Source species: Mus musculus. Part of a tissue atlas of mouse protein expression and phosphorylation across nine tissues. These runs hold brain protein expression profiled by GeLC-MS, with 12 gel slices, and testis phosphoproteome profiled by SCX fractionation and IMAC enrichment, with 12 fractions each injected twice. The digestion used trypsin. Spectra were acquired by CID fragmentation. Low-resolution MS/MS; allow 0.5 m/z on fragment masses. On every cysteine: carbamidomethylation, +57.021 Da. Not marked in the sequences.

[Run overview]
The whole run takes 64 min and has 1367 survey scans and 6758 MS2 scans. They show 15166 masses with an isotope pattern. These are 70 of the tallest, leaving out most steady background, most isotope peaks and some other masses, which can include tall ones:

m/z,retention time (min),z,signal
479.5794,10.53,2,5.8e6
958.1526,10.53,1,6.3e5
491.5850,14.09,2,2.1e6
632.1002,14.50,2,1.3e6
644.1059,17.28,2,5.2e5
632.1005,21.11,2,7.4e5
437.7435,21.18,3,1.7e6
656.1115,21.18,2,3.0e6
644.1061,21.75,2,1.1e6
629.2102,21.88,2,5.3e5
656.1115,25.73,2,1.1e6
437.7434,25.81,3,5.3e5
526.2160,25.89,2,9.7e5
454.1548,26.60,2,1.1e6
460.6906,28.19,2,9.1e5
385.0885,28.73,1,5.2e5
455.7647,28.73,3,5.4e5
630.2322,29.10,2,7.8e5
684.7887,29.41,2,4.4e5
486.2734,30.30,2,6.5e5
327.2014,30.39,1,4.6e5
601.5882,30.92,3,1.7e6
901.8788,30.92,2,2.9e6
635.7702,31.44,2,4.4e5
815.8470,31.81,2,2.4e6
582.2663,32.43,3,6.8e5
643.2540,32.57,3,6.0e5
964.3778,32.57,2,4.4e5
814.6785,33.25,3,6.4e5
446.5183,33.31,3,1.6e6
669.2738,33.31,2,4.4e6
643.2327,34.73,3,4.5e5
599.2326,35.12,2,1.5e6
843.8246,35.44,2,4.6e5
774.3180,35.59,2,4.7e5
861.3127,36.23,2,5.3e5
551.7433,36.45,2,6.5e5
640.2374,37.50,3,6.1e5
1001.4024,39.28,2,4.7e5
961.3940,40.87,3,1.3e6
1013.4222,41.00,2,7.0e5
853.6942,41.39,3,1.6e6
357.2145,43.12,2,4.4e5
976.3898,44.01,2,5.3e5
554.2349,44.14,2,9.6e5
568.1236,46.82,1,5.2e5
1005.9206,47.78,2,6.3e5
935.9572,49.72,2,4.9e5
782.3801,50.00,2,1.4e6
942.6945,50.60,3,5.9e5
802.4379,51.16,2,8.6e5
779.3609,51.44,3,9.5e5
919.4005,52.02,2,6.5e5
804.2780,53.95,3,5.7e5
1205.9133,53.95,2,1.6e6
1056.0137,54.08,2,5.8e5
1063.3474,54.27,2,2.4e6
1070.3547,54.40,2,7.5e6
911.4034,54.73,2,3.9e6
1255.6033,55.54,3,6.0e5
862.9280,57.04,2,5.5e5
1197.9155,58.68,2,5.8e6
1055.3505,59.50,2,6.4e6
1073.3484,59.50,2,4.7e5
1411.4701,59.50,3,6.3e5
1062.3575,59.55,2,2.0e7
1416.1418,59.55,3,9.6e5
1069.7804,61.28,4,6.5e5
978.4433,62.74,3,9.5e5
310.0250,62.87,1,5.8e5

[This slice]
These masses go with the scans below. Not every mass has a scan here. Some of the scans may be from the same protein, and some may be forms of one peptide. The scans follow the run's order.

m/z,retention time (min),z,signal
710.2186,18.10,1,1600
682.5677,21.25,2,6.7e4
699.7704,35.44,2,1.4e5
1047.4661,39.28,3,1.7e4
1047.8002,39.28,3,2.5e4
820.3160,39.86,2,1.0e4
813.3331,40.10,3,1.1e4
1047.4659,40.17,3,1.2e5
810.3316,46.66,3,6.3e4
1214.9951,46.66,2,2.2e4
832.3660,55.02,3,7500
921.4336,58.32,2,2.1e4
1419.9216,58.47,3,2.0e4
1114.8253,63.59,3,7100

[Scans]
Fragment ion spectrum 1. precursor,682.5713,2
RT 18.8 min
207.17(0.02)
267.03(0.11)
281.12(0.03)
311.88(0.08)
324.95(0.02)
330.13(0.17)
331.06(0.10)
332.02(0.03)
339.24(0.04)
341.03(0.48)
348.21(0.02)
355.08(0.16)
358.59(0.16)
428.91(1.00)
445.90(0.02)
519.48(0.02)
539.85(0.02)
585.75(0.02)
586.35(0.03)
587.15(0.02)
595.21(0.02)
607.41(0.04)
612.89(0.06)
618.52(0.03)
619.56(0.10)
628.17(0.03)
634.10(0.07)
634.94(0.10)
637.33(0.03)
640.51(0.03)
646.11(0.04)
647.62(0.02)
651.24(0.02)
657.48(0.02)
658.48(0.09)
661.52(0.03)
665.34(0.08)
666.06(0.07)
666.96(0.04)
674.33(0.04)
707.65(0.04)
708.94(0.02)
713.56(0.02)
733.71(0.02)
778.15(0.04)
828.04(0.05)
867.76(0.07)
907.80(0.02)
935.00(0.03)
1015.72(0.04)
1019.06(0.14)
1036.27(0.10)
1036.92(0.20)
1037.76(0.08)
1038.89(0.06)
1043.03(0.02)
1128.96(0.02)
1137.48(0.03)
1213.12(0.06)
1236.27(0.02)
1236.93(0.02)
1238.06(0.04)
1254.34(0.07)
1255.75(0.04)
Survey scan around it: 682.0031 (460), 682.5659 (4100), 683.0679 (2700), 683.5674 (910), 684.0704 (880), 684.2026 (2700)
Proposed sequence: none found

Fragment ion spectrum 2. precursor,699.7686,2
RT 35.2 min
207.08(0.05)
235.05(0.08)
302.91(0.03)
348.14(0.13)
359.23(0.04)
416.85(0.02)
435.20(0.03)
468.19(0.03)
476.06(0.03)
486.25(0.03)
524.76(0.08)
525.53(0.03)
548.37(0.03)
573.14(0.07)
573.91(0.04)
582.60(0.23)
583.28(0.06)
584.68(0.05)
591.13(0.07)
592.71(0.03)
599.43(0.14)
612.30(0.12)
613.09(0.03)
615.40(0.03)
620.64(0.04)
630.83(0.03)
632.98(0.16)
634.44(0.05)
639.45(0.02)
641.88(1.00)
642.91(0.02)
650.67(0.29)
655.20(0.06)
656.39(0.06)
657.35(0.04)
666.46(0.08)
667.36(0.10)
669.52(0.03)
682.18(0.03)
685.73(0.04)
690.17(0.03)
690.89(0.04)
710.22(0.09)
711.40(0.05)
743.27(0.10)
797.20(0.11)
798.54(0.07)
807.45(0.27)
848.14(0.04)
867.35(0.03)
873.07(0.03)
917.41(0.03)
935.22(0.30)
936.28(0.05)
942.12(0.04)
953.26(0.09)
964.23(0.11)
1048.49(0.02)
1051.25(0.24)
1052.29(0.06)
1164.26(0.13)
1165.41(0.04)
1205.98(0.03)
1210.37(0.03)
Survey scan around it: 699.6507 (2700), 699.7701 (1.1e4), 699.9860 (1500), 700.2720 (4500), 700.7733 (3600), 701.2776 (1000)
Proposed sequence: SFISS(+79.97)SPSS(+79.97)PSR
Match probability: 60%
Runners-up: SFISSS(+79.97)PSS(+79.97)PSR 25%; SFISS(+79.97)SPS(+79.97)SPSR 5%
Fragment ions for the leading candidate: 359.23 -> y3; 710.22 -> y6; 797.20 -> y7; 964.23 -> y8; 1051.25 -> y9; 1164.26 -> y10; 582.60 -> y10²⁺; 235.05 -> b2; 348.14 -> b3; 435.20 -> b4; 612.30 -> y6-H3PO4; 953.26 -> y9-H3PO4; 591.13 -> b6-H3PO4; 207.08 -> a2; 650.67 -> prec-H3PO4²⁺; 711.40 -> y6+i; 1052.29 -> y9+i; 1165.41 -> y10+i

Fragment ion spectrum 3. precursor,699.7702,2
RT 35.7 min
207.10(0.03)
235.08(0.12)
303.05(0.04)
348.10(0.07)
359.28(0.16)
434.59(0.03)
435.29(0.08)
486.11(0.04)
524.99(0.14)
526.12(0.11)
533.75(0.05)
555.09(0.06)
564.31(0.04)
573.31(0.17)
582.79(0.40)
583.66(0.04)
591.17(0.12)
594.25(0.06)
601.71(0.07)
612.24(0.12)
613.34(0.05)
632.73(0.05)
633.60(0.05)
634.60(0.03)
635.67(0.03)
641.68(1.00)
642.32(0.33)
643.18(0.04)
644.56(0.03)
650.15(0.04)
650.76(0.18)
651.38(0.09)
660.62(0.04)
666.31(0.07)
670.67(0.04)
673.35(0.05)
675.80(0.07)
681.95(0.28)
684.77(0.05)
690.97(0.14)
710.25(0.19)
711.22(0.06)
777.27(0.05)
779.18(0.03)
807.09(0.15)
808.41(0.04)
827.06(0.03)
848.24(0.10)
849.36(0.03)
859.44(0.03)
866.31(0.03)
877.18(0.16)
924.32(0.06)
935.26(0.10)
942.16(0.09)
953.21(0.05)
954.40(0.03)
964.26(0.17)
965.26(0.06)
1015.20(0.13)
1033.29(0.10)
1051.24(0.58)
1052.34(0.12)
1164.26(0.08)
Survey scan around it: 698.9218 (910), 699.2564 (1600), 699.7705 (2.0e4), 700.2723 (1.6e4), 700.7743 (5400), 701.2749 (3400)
Proposed sequence: SFISSS(+79.97)PSS(+79.97)PSR
Match probability: 85%
Runners-up: SFISSS(+79.97)PS(+79.97)SPSR 10%
Fragment ions for the leading candidate: 359.28 -> y3; 526.12 -> y4; 710.25 -> y6; 877.18 -> y7; 964.26 -> y8; 1051.24 -> y9; 1164.26 -> y10; 582.79 -> y10²⁺; 235.08 -> b2; 348.10 -> b3; 435.29 -> b4; 612.24 -> y6-H3PO4; 779.18 -> y7-H3PO4; 866.31 -> y8-H3PO4; 953.21 -> y9-H3PO4; 1033.29 -> y9-H2O; 533.75 -> y10-H3PO4²⁺; 591.17 -> b6-H3PO4; 207.10 -> a2; 650.76 -> prec-H3PO4²⁺; 690.97 -> prec-H2O²⁺; 613.34 -> y6-H3PO4+i; 711.22 -> y6+i; 954.40 -> y9-H3PO4+i; 965.26 -> y8+i; 1052.34 -> y9+i

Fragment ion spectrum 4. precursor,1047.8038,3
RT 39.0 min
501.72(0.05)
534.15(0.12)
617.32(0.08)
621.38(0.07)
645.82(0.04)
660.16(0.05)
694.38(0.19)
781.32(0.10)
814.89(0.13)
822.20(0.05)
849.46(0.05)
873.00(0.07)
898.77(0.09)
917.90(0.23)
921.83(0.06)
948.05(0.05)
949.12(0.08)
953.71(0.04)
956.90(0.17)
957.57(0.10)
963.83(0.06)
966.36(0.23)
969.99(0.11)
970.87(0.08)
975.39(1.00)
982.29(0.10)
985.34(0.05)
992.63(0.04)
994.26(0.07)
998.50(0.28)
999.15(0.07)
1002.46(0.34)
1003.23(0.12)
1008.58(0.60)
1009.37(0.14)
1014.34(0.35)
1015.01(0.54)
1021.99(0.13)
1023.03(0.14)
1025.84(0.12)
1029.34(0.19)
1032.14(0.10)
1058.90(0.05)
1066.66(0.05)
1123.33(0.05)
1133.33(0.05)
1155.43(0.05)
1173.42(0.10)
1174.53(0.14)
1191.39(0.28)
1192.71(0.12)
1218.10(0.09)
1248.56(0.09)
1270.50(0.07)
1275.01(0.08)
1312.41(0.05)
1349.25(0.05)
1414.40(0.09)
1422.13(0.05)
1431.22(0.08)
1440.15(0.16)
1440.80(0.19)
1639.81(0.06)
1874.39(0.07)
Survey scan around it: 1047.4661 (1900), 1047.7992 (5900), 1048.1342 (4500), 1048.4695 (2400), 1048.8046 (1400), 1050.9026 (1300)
Proposed sequence: TNLTSQSSATSLPGS(+79.97)PGSPGSPGSPGS(+79.97)PGSVPK isolated at M+1
Match probability: 40%
Runners-up: TNLTSQSSATSLPGS(+79.97)PGSPGSPGS(+79.97)PGSPGSVPK isolated at M+1 20%; TNLTSQSSATSLPGS(+79.97)PGSPGS(+79.97)PGSPGSPGSVPK isolated at M+1 15%; TNLTSQSSATSLPGS(+79.97)PGSPGSPGSPGSPGS(+79.97)VPK isolated at M+1 10%
Fragment ions for the leading candidate: 992.63 -> y10; 694.38 -> y15²⁺; 814.89 -> y18²⁺; 898.77 -> y19²⁺; 975.39 -> y21²⁺; 1032.14 -> y22²⁺; 1248.56 -> y27²⁺; 1191.39 -> b12; 1192.71 -> y14-H3PO4; 849.46 -> y19-H3PO4²⁺; 917.90 -> y20-H2O²⁺; 1023.03 -> y22-H2O²⁺; 1414.40 -> y31-H3PO4²⁺; 1174.53 -> b12-NH3; 949.12 -> b21-H3PO4²⁺; 1440.15 -> b31-H2O²⁺; 617.32 -> y13²⁺ or a6; 1015.01 -> prec-H3PO4³⁺

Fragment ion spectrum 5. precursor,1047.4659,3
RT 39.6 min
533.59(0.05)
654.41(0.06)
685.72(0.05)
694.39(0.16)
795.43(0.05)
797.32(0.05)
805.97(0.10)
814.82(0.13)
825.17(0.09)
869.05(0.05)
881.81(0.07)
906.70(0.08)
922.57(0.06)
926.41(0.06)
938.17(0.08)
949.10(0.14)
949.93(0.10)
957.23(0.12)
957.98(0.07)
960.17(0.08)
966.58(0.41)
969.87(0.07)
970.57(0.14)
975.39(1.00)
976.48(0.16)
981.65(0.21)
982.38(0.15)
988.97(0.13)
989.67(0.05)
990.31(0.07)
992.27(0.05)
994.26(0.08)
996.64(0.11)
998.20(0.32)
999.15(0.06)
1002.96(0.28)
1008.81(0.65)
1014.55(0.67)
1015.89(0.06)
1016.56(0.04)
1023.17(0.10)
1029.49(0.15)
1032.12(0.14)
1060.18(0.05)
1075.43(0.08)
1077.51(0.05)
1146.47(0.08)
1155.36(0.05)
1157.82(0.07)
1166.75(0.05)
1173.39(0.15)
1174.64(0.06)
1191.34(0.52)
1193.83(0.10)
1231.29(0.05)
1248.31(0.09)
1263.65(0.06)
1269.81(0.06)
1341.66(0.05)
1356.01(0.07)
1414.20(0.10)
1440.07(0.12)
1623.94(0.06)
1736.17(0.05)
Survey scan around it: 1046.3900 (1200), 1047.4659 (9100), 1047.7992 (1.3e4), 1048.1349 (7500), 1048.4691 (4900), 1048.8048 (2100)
Proposed sequence: TNLTSQSSATSLPGS(+79.97)PGSPGSPGS(+79.97)PGSPGSVPK
Match probability: 40%
Runners-up: TNLTSQSSATSLPGS(+79.97)PGSPGSPGSPGS(+79.97)PGSVPK 30%; TNLTSQSSATSLPGS(+79.97)PGSPGSPGSPGSPGS(+79.97)VPK 5%; TNLTSQSSATSLPGS(+79.97)PGSPGS(+79.97)PGSPGSPGSVPK 5%
Fragment ions for the leading candidate: 992.27 -> y10; 1146.47 -> y12; 694.39 -> y15²⁺; 814.82 -> y18²⁺; 975.39 -> y21²⁺; 1032.12 -> y22²⁺; 1248.31 -> y27²⁺; 1191.34 -> b12; 998.20 -> b21²⁺; 654.41 -> y7-NH3; 1023.17 -> y22-H2O²⁺; 1263.65 -> y28-H3PO4²⁺; 1414.20 -> y31-H3PO4²⁺; 949.10 -> b21-H3PO4²⁺; 988.97 -> b21-H2O²⁺; 1440.07 -> b31-H2O²⁺; 825.17 -> b17-H2O²⁺ or y9; 1014.55 -> prec-H3PO4³⁺

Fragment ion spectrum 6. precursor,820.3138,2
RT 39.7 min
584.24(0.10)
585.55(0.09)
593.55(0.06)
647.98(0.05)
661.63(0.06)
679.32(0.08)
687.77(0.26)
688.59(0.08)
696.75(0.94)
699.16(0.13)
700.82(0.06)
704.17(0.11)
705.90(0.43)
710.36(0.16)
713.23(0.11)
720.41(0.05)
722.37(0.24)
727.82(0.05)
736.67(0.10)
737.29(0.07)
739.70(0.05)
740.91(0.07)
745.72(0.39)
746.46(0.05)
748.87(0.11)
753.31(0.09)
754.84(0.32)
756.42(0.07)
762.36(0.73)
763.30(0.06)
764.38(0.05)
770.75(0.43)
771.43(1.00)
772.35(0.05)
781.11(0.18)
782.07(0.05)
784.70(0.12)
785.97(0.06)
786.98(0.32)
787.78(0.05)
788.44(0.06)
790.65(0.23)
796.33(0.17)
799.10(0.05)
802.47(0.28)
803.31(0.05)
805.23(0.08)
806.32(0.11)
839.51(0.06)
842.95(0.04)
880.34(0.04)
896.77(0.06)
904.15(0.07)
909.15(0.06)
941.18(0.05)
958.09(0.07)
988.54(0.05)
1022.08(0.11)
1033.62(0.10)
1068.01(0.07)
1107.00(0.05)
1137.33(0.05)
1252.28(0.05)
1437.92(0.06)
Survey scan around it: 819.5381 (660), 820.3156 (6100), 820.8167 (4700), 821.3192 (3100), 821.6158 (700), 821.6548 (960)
Proposed sequence: LRNSLDSSDS(+79.97)DS(+79.97)AL
Match probability: 30%
Runners-up: LRNSLDSS(+79.97)DSDS(+79.97)AL 20%; LRNSLDSS(+79.97)DS(+79.97)DSAL 15%; LRNSLDS(+79.97)SDSDS(+79.97)AL 15%
Fragment ions for the leading candidate: 941.18 -> y8; 584.24 -> b5; 699.16 -> b6; 988.54 -> b9; 756.42 -> y7-H3PO4; 1137.33 -> b10-H2O; 705.90 -> b13-H3PO4²⁺; 754.84 -> b13²⁺ or y13-H2O²⁺; 771.43 -> prec-H3PO4²⁺

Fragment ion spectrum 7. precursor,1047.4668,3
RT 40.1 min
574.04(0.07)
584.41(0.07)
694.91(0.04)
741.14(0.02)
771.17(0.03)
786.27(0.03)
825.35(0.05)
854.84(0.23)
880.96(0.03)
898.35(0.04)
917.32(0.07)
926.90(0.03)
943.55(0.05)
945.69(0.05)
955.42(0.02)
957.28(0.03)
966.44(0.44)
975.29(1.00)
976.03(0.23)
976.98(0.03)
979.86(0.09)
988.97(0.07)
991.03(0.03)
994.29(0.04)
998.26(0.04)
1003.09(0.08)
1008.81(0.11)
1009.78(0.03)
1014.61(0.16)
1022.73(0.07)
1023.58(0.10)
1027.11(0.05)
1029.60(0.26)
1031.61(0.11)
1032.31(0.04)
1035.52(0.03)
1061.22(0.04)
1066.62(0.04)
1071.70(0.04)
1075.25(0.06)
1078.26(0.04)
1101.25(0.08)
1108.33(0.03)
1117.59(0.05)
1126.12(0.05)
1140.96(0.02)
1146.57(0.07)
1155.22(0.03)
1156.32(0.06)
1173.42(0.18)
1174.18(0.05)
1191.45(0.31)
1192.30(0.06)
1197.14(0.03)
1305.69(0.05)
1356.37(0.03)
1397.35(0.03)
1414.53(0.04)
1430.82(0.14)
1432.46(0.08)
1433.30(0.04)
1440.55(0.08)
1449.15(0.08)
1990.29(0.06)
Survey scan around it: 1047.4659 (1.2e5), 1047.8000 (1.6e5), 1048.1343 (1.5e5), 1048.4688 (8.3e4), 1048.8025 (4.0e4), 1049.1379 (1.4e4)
Proposed sequence: TNLTSQSSATSLPGSPGS(+79.97)PGSPGS(+79.97)PGSPGSVPK
Match probability: 55%
Runners-up: TNLTSQSSATSLPGSPGS(+79.97)PGSPGSPGS(+79.97)PGSVPK 10%; TNLTSQSSATSLPGSPGSPGS(+79.97)PGS(+79.97)PGSPGSVPK 10%; TNLTSQSSATSLPGSPGS(+79.97)PGS(+79.97)PGSPGSPGSVPK 10%
Fragment ions for the leading candidate: 584.41 -> y6; 825.35 -> y9; 1146.57 -> y12; 854.84 -> y18²⁺; 898.35 -> y19²⁺; 975.29 -> y21²⁺; 1126.12 -> y24²⁺; 1191.45 -> b12; 1432.46 -> b15; 1173.42 -> b12-H2O; 988.97 -> b21-H2O²⁺; 1031.61 -> y11-H2O or y22²⁺; 1440.55 -> b31-H2O²⁺ or b31-NH3²⁺; 1192.30 -> b12+i; 1433.30 -> b15+i

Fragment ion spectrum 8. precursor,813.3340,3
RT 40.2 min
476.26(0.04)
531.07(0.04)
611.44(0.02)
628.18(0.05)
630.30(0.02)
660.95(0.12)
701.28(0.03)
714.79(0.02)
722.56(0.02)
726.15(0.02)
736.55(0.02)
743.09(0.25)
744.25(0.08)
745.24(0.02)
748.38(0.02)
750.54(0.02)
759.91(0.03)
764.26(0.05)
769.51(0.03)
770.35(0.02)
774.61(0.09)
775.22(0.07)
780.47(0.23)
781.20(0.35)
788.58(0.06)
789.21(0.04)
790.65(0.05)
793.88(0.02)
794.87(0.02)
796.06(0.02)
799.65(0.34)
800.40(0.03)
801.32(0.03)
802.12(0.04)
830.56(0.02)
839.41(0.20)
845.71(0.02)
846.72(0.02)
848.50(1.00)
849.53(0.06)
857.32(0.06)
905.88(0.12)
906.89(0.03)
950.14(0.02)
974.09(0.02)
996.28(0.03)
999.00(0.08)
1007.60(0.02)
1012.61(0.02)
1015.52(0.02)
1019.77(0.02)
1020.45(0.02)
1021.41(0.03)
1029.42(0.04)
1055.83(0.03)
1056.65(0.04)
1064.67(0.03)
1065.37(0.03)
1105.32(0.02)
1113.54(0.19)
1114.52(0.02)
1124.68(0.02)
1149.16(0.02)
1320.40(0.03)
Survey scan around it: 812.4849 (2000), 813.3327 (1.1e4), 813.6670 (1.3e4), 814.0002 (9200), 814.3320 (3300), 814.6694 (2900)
Proposed sequence: LVNDWDPPT(+79.97)PARS(+79.97)QTNTAS(+79.97)K
Match probability: 25%
Runners-up: LVNDWDPPT(+79.97)PARSQTNT(+79.97)AS(+79.97)K 20%; LVNDWDPPT(+79.97)PARSQT(+79.97)NTAS(+79.97)K 15%; LVNDWDPPT(+79.97)PARS(+79.97)QTNT(+79.97)ASK 10%
Fragment ions for the leading candidate: 701.28 -> y6; 996.28 -> y8; 1320.40 -> y11; 660.95 -> y11²⁺; 848.50 -> y14²⁺; 905.88 -> y15²⁺; 999.00 -> y16²⁺; 1056.65 -> y17²⁺; 1113.54 -> y18²⁺; 628.18 -> b5; 839.41 -> y14-H2O²⁺; 1007.60 -> y17-H3PO4²⁺; 1064.67 -> y18-H3PO4²⁺; 1020.45 -> b9-H3PO4; 799.65 -> y13²⁺ or y14-H3PO4²⁺

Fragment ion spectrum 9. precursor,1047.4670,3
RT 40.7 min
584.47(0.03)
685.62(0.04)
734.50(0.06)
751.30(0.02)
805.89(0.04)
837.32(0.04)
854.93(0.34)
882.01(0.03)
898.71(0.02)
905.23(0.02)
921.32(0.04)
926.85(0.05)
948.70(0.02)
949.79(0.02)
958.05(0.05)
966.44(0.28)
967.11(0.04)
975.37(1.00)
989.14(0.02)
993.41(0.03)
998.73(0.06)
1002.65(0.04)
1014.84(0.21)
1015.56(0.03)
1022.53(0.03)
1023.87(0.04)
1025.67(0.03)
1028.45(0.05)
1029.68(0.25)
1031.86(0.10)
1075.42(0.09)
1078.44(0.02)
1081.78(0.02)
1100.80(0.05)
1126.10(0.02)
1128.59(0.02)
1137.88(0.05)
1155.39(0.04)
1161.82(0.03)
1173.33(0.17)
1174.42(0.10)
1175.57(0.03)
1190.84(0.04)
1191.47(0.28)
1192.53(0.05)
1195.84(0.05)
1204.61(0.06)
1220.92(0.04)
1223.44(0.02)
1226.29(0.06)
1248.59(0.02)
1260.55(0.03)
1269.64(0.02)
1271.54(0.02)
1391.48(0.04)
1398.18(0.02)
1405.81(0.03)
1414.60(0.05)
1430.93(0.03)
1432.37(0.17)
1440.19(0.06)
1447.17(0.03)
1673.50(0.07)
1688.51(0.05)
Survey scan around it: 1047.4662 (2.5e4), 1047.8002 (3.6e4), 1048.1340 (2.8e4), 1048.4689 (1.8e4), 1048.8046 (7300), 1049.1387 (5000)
Proposed sequence: TNLTSQSSATSLPGSPGSPGSPGS(+79.97)PGS(+79.97)PGSVPK
Match probability: 70%
Runners-up: TNLTSQSSATSLPGSPGSPGS(+79.97)PGSPGS(+79.97)PGSVPK 15%; TNLTSQSSATSLPGSPGSPGSPGS(+79.97)PGSPGS(+79.97)VPK 10%
Fragment ions for the leading candidate: 905.23 -> y9; 1226.29 -> y12; 854.93 -> y18²⁺; 975.37 -> y21²⁺; 1031.86 -> y22²⁺; 1075.42 -> y23²⁺; 1248.59 -> y27²⁺; 1078.44 -> b11; 1191.47 -> b12; 1432.37 -> b15; 1673.50 -> b18; 837.32 -> b18²⁺; 966.44 -> y21-H2O²⁺; 1173.33 -> b12-H2O; 1014.84 -> prec-H3PO4³⁺; 1174.42 -> b12-H2O+i; 1192.53 -> b12+i

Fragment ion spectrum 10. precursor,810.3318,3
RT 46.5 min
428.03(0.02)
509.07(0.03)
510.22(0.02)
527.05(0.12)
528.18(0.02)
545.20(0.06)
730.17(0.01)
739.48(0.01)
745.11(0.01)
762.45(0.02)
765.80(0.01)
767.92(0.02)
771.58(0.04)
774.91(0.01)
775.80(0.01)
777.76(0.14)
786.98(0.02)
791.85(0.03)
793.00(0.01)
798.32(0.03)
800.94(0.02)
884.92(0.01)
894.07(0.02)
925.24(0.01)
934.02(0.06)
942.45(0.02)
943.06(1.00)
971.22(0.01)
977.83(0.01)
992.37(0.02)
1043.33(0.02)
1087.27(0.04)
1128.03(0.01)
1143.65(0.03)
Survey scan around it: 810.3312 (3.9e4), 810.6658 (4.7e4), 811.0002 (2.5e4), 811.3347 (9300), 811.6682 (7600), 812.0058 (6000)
Proposed sequence: NTETVPSQNNS(+79.97)GSSS(+79.97)PVFNFR
Match probability: 25%
Runners-up: NTETVPSQNNSGS(+79.97)SS(+79.97)PVFNFR 20%; NTETVPSQNNSGSS(+79.97)S(+79.97)PVFNFR 15%; NTETVPS(+79.97)QNNSGSSS(+79.97)PVFNFR 10%
Fragment ions for the leading candidate: 786.98 -> y13²⁺; 943.06 -> y16²⁺; 992.37 -> y17²⁺; 545.20 -> b5; 762.45 -> y6-NH3; 934.02 -> y16-H2O²⁺; 527.05 -> b5-H2O; 528.18 -> b5-H2O+i

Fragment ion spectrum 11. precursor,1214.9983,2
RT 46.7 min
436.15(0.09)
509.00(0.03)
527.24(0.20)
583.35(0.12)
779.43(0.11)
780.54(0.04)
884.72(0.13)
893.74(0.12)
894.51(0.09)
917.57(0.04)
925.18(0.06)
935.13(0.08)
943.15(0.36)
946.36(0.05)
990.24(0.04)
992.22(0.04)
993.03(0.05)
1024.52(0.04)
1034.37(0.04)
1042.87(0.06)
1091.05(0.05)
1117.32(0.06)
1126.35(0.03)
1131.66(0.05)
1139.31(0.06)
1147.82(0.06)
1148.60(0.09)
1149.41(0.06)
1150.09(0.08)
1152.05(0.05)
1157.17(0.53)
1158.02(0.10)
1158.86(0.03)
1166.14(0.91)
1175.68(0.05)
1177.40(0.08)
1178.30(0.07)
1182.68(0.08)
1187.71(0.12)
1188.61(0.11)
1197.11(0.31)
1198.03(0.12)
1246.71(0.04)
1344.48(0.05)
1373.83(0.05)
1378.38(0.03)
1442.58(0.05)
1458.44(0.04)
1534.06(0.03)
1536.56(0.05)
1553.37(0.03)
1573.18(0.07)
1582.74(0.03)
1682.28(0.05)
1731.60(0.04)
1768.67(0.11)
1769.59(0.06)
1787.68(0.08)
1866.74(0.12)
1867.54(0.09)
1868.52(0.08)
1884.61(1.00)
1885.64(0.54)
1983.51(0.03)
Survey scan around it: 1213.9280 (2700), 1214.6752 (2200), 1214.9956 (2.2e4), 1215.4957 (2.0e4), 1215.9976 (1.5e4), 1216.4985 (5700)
Proposed sequence: NTETVPSQNNS(+79.97)GSSS(+79.97)PVFNFR
Match probability: 65%
Runners-up: NTETVPS(+79.97)QNNSGSSS(+79.97)PVFNFR 15%; NTETVPSQNNSGS(+79.97)SS(+79.97)PVFNFR 10%; NTETVPSQNNSGSS(+79.97)S(+79.97)PVFNFR 5%
Fragment ions for the leading candidate: 436.15 -> y3; 583.35 -> y4; 779.43 -> y6; 946.36 -> y7; 1177.40 -> y10; 1344.48 -> y11; 1458.44 -> y12; 1787.68 -> y15; 1884.61 -> y16; 943.15 -> y16²⁺; 1042.87 -> y18²⁺; 1866.74 -> y16-H2O; 527.24 -> b5-H2O; 1378.38 -> b13-H2O; 1166.14 -> prec-H3PO4²⁺; 780.54 -> y6+i; 1178.30 -> y10+i; 1867.54 -> y16-H2O+i; 1885.64 -> y16+i

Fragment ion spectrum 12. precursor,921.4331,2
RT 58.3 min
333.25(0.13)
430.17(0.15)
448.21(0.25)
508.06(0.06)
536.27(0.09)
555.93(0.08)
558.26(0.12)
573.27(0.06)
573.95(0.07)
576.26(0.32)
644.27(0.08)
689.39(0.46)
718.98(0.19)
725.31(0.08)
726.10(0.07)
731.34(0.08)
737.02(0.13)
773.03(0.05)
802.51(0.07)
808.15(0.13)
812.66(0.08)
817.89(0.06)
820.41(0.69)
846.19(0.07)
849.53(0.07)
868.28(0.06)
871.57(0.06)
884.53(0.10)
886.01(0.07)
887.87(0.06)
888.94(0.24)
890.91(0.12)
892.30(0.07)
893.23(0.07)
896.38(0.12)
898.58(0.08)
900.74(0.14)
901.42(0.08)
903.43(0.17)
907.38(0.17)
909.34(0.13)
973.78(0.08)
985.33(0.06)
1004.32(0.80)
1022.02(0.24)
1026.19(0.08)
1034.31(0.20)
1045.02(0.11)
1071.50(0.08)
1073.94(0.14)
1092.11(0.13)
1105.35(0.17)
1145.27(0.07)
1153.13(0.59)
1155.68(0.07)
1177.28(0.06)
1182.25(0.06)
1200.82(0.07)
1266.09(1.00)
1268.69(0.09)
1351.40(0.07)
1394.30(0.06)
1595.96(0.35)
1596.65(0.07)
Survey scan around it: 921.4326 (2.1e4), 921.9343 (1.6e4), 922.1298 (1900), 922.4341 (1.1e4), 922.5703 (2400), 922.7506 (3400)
Proposed sequence: (+42.01)-SDEVTYATLMLQDSAR
Match probability: 99%
Fragment ions: 333.25 -> y3; 448.21 -> y4; 576.26 -> y5; 689.39 -> y6; 820.41 -> y7; 1034.31 -> y9; 1105.35 -> y10; 1268.69 -> y11; 573.95 -> b5; 737.02 -> b6; 808.15 -> b7; 909.34 -> b8; 1153.13 -> b10; 1394.30 -> b12; 1596.65 -> b14; 430.17 -> y4-H2O; 1351.40 -> y12-H2O; 555.93 -> b5-H2O; 718.98 -> b6-H2O; 1004.32 -> b9-H2O

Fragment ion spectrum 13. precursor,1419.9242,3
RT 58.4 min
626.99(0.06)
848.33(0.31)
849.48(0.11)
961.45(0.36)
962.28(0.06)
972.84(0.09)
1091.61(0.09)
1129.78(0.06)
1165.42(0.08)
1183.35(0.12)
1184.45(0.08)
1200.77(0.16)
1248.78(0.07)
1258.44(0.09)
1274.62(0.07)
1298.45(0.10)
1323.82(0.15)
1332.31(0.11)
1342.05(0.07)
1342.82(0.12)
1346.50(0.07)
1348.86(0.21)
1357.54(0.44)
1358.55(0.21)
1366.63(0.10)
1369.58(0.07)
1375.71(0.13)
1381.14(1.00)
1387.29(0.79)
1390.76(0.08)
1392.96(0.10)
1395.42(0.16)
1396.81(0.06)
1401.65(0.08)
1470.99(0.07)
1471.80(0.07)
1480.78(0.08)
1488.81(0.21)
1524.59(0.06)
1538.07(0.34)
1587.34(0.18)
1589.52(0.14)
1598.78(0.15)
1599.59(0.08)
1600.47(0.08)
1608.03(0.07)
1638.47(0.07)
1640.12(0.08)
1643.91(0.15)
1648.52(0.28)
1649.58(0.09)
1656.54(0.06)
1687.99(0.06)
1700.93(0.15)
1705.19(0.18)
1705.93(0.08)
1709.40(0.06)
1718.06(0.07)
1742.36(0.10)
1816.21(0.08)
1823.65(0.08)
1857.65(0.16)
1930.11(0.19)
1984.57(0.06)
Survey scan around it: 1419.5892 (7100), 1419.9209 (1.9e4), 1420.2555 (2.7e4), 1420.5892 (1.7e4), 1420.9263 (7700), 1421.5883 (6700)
Proposed sequence: DPSVDITQDLVDES(+79.97)EEERFDDMSS(+79.97)PGLELPSCELSR isolated at M+1
Match probability: 50%
Runners-up: DPSVDITQDLVDES(+79.97)EEERFDDMS(+79.97)SPGLELPSCELSR isolated at M+1 35%
Fragment ions for the leading candidate: 848.33 -> y7; 961.45 -> y8; 1357.54 -> y12; 1524.59 -> y13; 1857.65 -> y16; 1332.31 -> y22²⁺; 1587.34 -> y26²⁺; 1643.91 -> y27²⁺; 1700.93 -> y28²⁺; 1816.21 -> y30²⁺; 1381.14 -> y35³⁺; 1183.35 -> b11; 1298.45 -> b12; 1200.77 -> b20²⁺; 1648.52 -> b28²⁺; 1705.19 -> b29²⁺; 1366.63 -> y23-H3PO4²⁺; 1470.99 -> y24-H2O²⁺; 1488.81 -> y25-H3PO4²⁺; 1823.65 -> y31-H3PO4²⁺; 1165.42 -> b11-H2O; 1274.62 -> b22-H3PO4²⁺; 1401.65 -> b24-H3PO4²⁺; 1656.54 -> b29-H3PO4²⁺; 1258.44 -> b21²⁺ or y21-H2O²⁺; 1348.86 -> y34³⁺ or y35-H3PO4³⁺; 1538.07 -> y25²⁺ or y26-H3PO4²⁺; 1930.11 -> y32²⁺ or y33-H3PO4²⁺; 1387.29 -> prec-H3PO4³⁺; 849.48 -> y7+i; 962.28 -> y8+i; 1184.45 -> b11+i; 1358.55 -> y12+i

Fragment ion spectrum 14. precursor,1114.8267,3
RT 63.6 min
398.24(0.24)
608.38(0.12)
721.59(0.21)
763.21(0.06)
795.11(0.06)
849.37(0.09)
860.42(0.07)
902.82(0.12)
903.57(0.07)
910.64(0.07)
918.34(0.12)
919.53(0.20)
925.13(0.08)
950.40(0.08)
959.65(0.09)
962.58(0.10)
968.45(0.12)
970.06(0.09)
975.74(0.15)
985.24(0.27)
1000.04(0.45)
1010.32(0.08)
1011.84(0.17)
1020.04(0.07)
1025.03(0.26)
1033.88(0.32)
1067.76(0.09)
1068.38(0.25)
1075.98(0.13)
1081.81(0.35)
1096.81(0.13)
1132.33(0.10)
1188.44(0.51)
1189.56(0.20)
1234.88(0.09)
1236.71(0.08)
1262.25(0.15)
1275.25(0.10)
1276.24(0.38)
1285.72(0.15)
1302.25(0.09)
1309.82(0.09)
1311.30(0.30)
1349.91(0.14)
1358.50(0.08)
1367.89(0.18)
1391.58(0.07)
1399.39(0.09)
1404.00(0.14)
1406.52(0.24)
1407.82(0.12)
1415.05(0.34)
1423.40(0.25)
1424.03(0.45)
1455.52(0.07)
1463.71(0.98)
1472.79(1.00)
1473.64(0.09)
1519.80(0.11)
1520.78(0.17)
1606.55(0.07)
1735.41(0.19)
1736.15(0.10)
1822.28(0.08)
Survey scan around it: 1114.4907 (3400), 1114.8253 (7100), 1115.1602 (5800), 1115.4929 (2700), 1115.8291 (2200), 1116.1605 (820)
Proposed sequence: LDS(+79.97)ETES(+79.97)DHDDAFLSIMSPEIQLPLPPGK isolated at M+1
Match probability: 65%
Runners-up: LDSET(+79.97)ES(+79.97)DHDDAFLSIMSPEIQLPLPPGK isolated at M+1 10%; LDS(+79.97)ETESDHDDAFLS(+79.97)IMSPEIQLPLPPGK isolated at M+1 10%; LDS(+79.97)ET(+79.97)ESDHDDAFLSIMSPEIQLPLPPGK isolated at M+1 5%
Fragment ions for the leading candidate: 398.24 -> y4; 608.38 -> y6; 849.37 -> y8; 962.58 -> y9; 1188.44 -> y11; 1406.52 -> y13; 1519.80 -> y14; 1606.55 -> y15; 860.42 -> y16²⁺; 1404.00 -> b11; 1735.41 -> b14; 1822.28 -> b15; 968.45 -> b16²⁺; 1033.88 -> b17²⁺; 1311.30 -> b22²⁺; 1367.89 -> b23²⁺; 1472.79 -> b25²⁺; 925.13 -> y17-H2O²⁺; 1309.82 -> y24-H3PO4²⁺; 1020.04 -> b8-NH3; 902.82 -> b15-H2O²⁺; 919.53 -> b16-H3PO4²⁺; 985.24 -> b17-H3PO4²⁺; 1068.38 -> b18-H2O²⁺; 1262.25 -> b22-H3PO4²⁺; 1424.03 -> b25-H3PO4²⁺; 1463.71 -> b25-H2O²⁺; 1358.50 -> y24²⁺ or b23-H2O²⁺; 1520.78 -> b27-H3PO4²⁺ or b26²⁺; 1081.81 -> prec-H3PO4³⁺; 1189.56 -> y11+i

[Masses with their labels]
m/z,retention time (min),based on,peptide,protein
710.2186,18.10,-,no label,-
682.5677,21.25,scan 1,no label,-
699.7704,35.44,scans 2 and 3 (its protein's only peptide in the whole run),SFISSS(+79.97)PSS(+79.97)PSR (site uncertain),Sorbs2 (rests on one peptide)
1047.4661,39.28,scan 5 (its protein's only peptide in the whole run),TNLTSQSSATSLPGS(+79.97)PGSPGSPGS(+79.97)PGSPGSVPK (site uncertain),Ppp4r3a (rests on one peptide)
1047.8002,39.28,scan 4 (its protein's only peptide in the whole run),TNLTSQSSATSLPGS(+79.97)PGSPGSPGSPGS(+79.97)PGSVPK isolated at M+1 (site uncertain),Ppp4r3a (rests on one peptide)
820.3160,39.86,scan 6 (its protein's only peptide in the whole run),LRNSLDSSDS(+79.97)DS(+79.97)AL (only a guess),"Ag2, if the peptide is right (rests on one peptide)"
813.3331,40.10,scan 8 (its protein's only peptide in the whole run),LVNDWDPPT(+79.97)PARS(+79.97)QTNTAS(+79.97)K (only a guess),"Tektl1, if the peptide is right (rests on one peptide)"
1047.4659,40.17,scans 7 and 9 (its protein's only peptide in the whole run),TNLTSQSSATSLPGSPGSPGSPGS(+79.97)PGS(+79.97)PGSVPK (site uncertain),Ppp4r3a (rests on one peptide)
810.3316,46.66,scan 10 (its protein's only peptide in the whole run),NTETVPSQNNS(+79.97)GSSS(+79.97)PVFNFR (only a guess),"Camsap3, if the peptide is right (rests on one peptide)"
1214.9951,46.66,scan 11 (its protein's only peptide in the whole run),NTETVPSQNNS(+79.97)GSSS(+79.97)PVFNFR (site uncertain),Camsap3 (rests on one peptide)
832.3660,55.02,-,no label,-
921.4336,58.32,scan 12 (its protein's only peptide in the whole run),(+42.01)-SDEVTYATLMLQDSAR,Clec12b (rests on one peptide)
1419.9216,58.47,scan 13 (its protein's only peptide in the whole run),DPSVDITQDLVDES(+79.97)EEERFDDMSS(+79.97)PGLELPSCELSR isolated at M+1 (site uncertain),Ppp4r3a (rests on one peptide)
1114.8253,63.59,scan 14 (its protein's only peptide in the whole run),LDS(+79.97)ETES(+79.97)DHDDAFLSIMSPEIQLPLPPGK isolated at M+1 (site uncertain),Cic (rests on one peptide)

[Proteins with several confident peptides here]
- Scans 4, 5, 9 and 13: 2 peptides of Serine/threonine-protein phosphatase 4 regulatory subunit 3A (Ppp4r3a, Q6P2K6). These scans cover residues 104-139 and 741-773 of its 820 residues. Scan 7 may belong here too.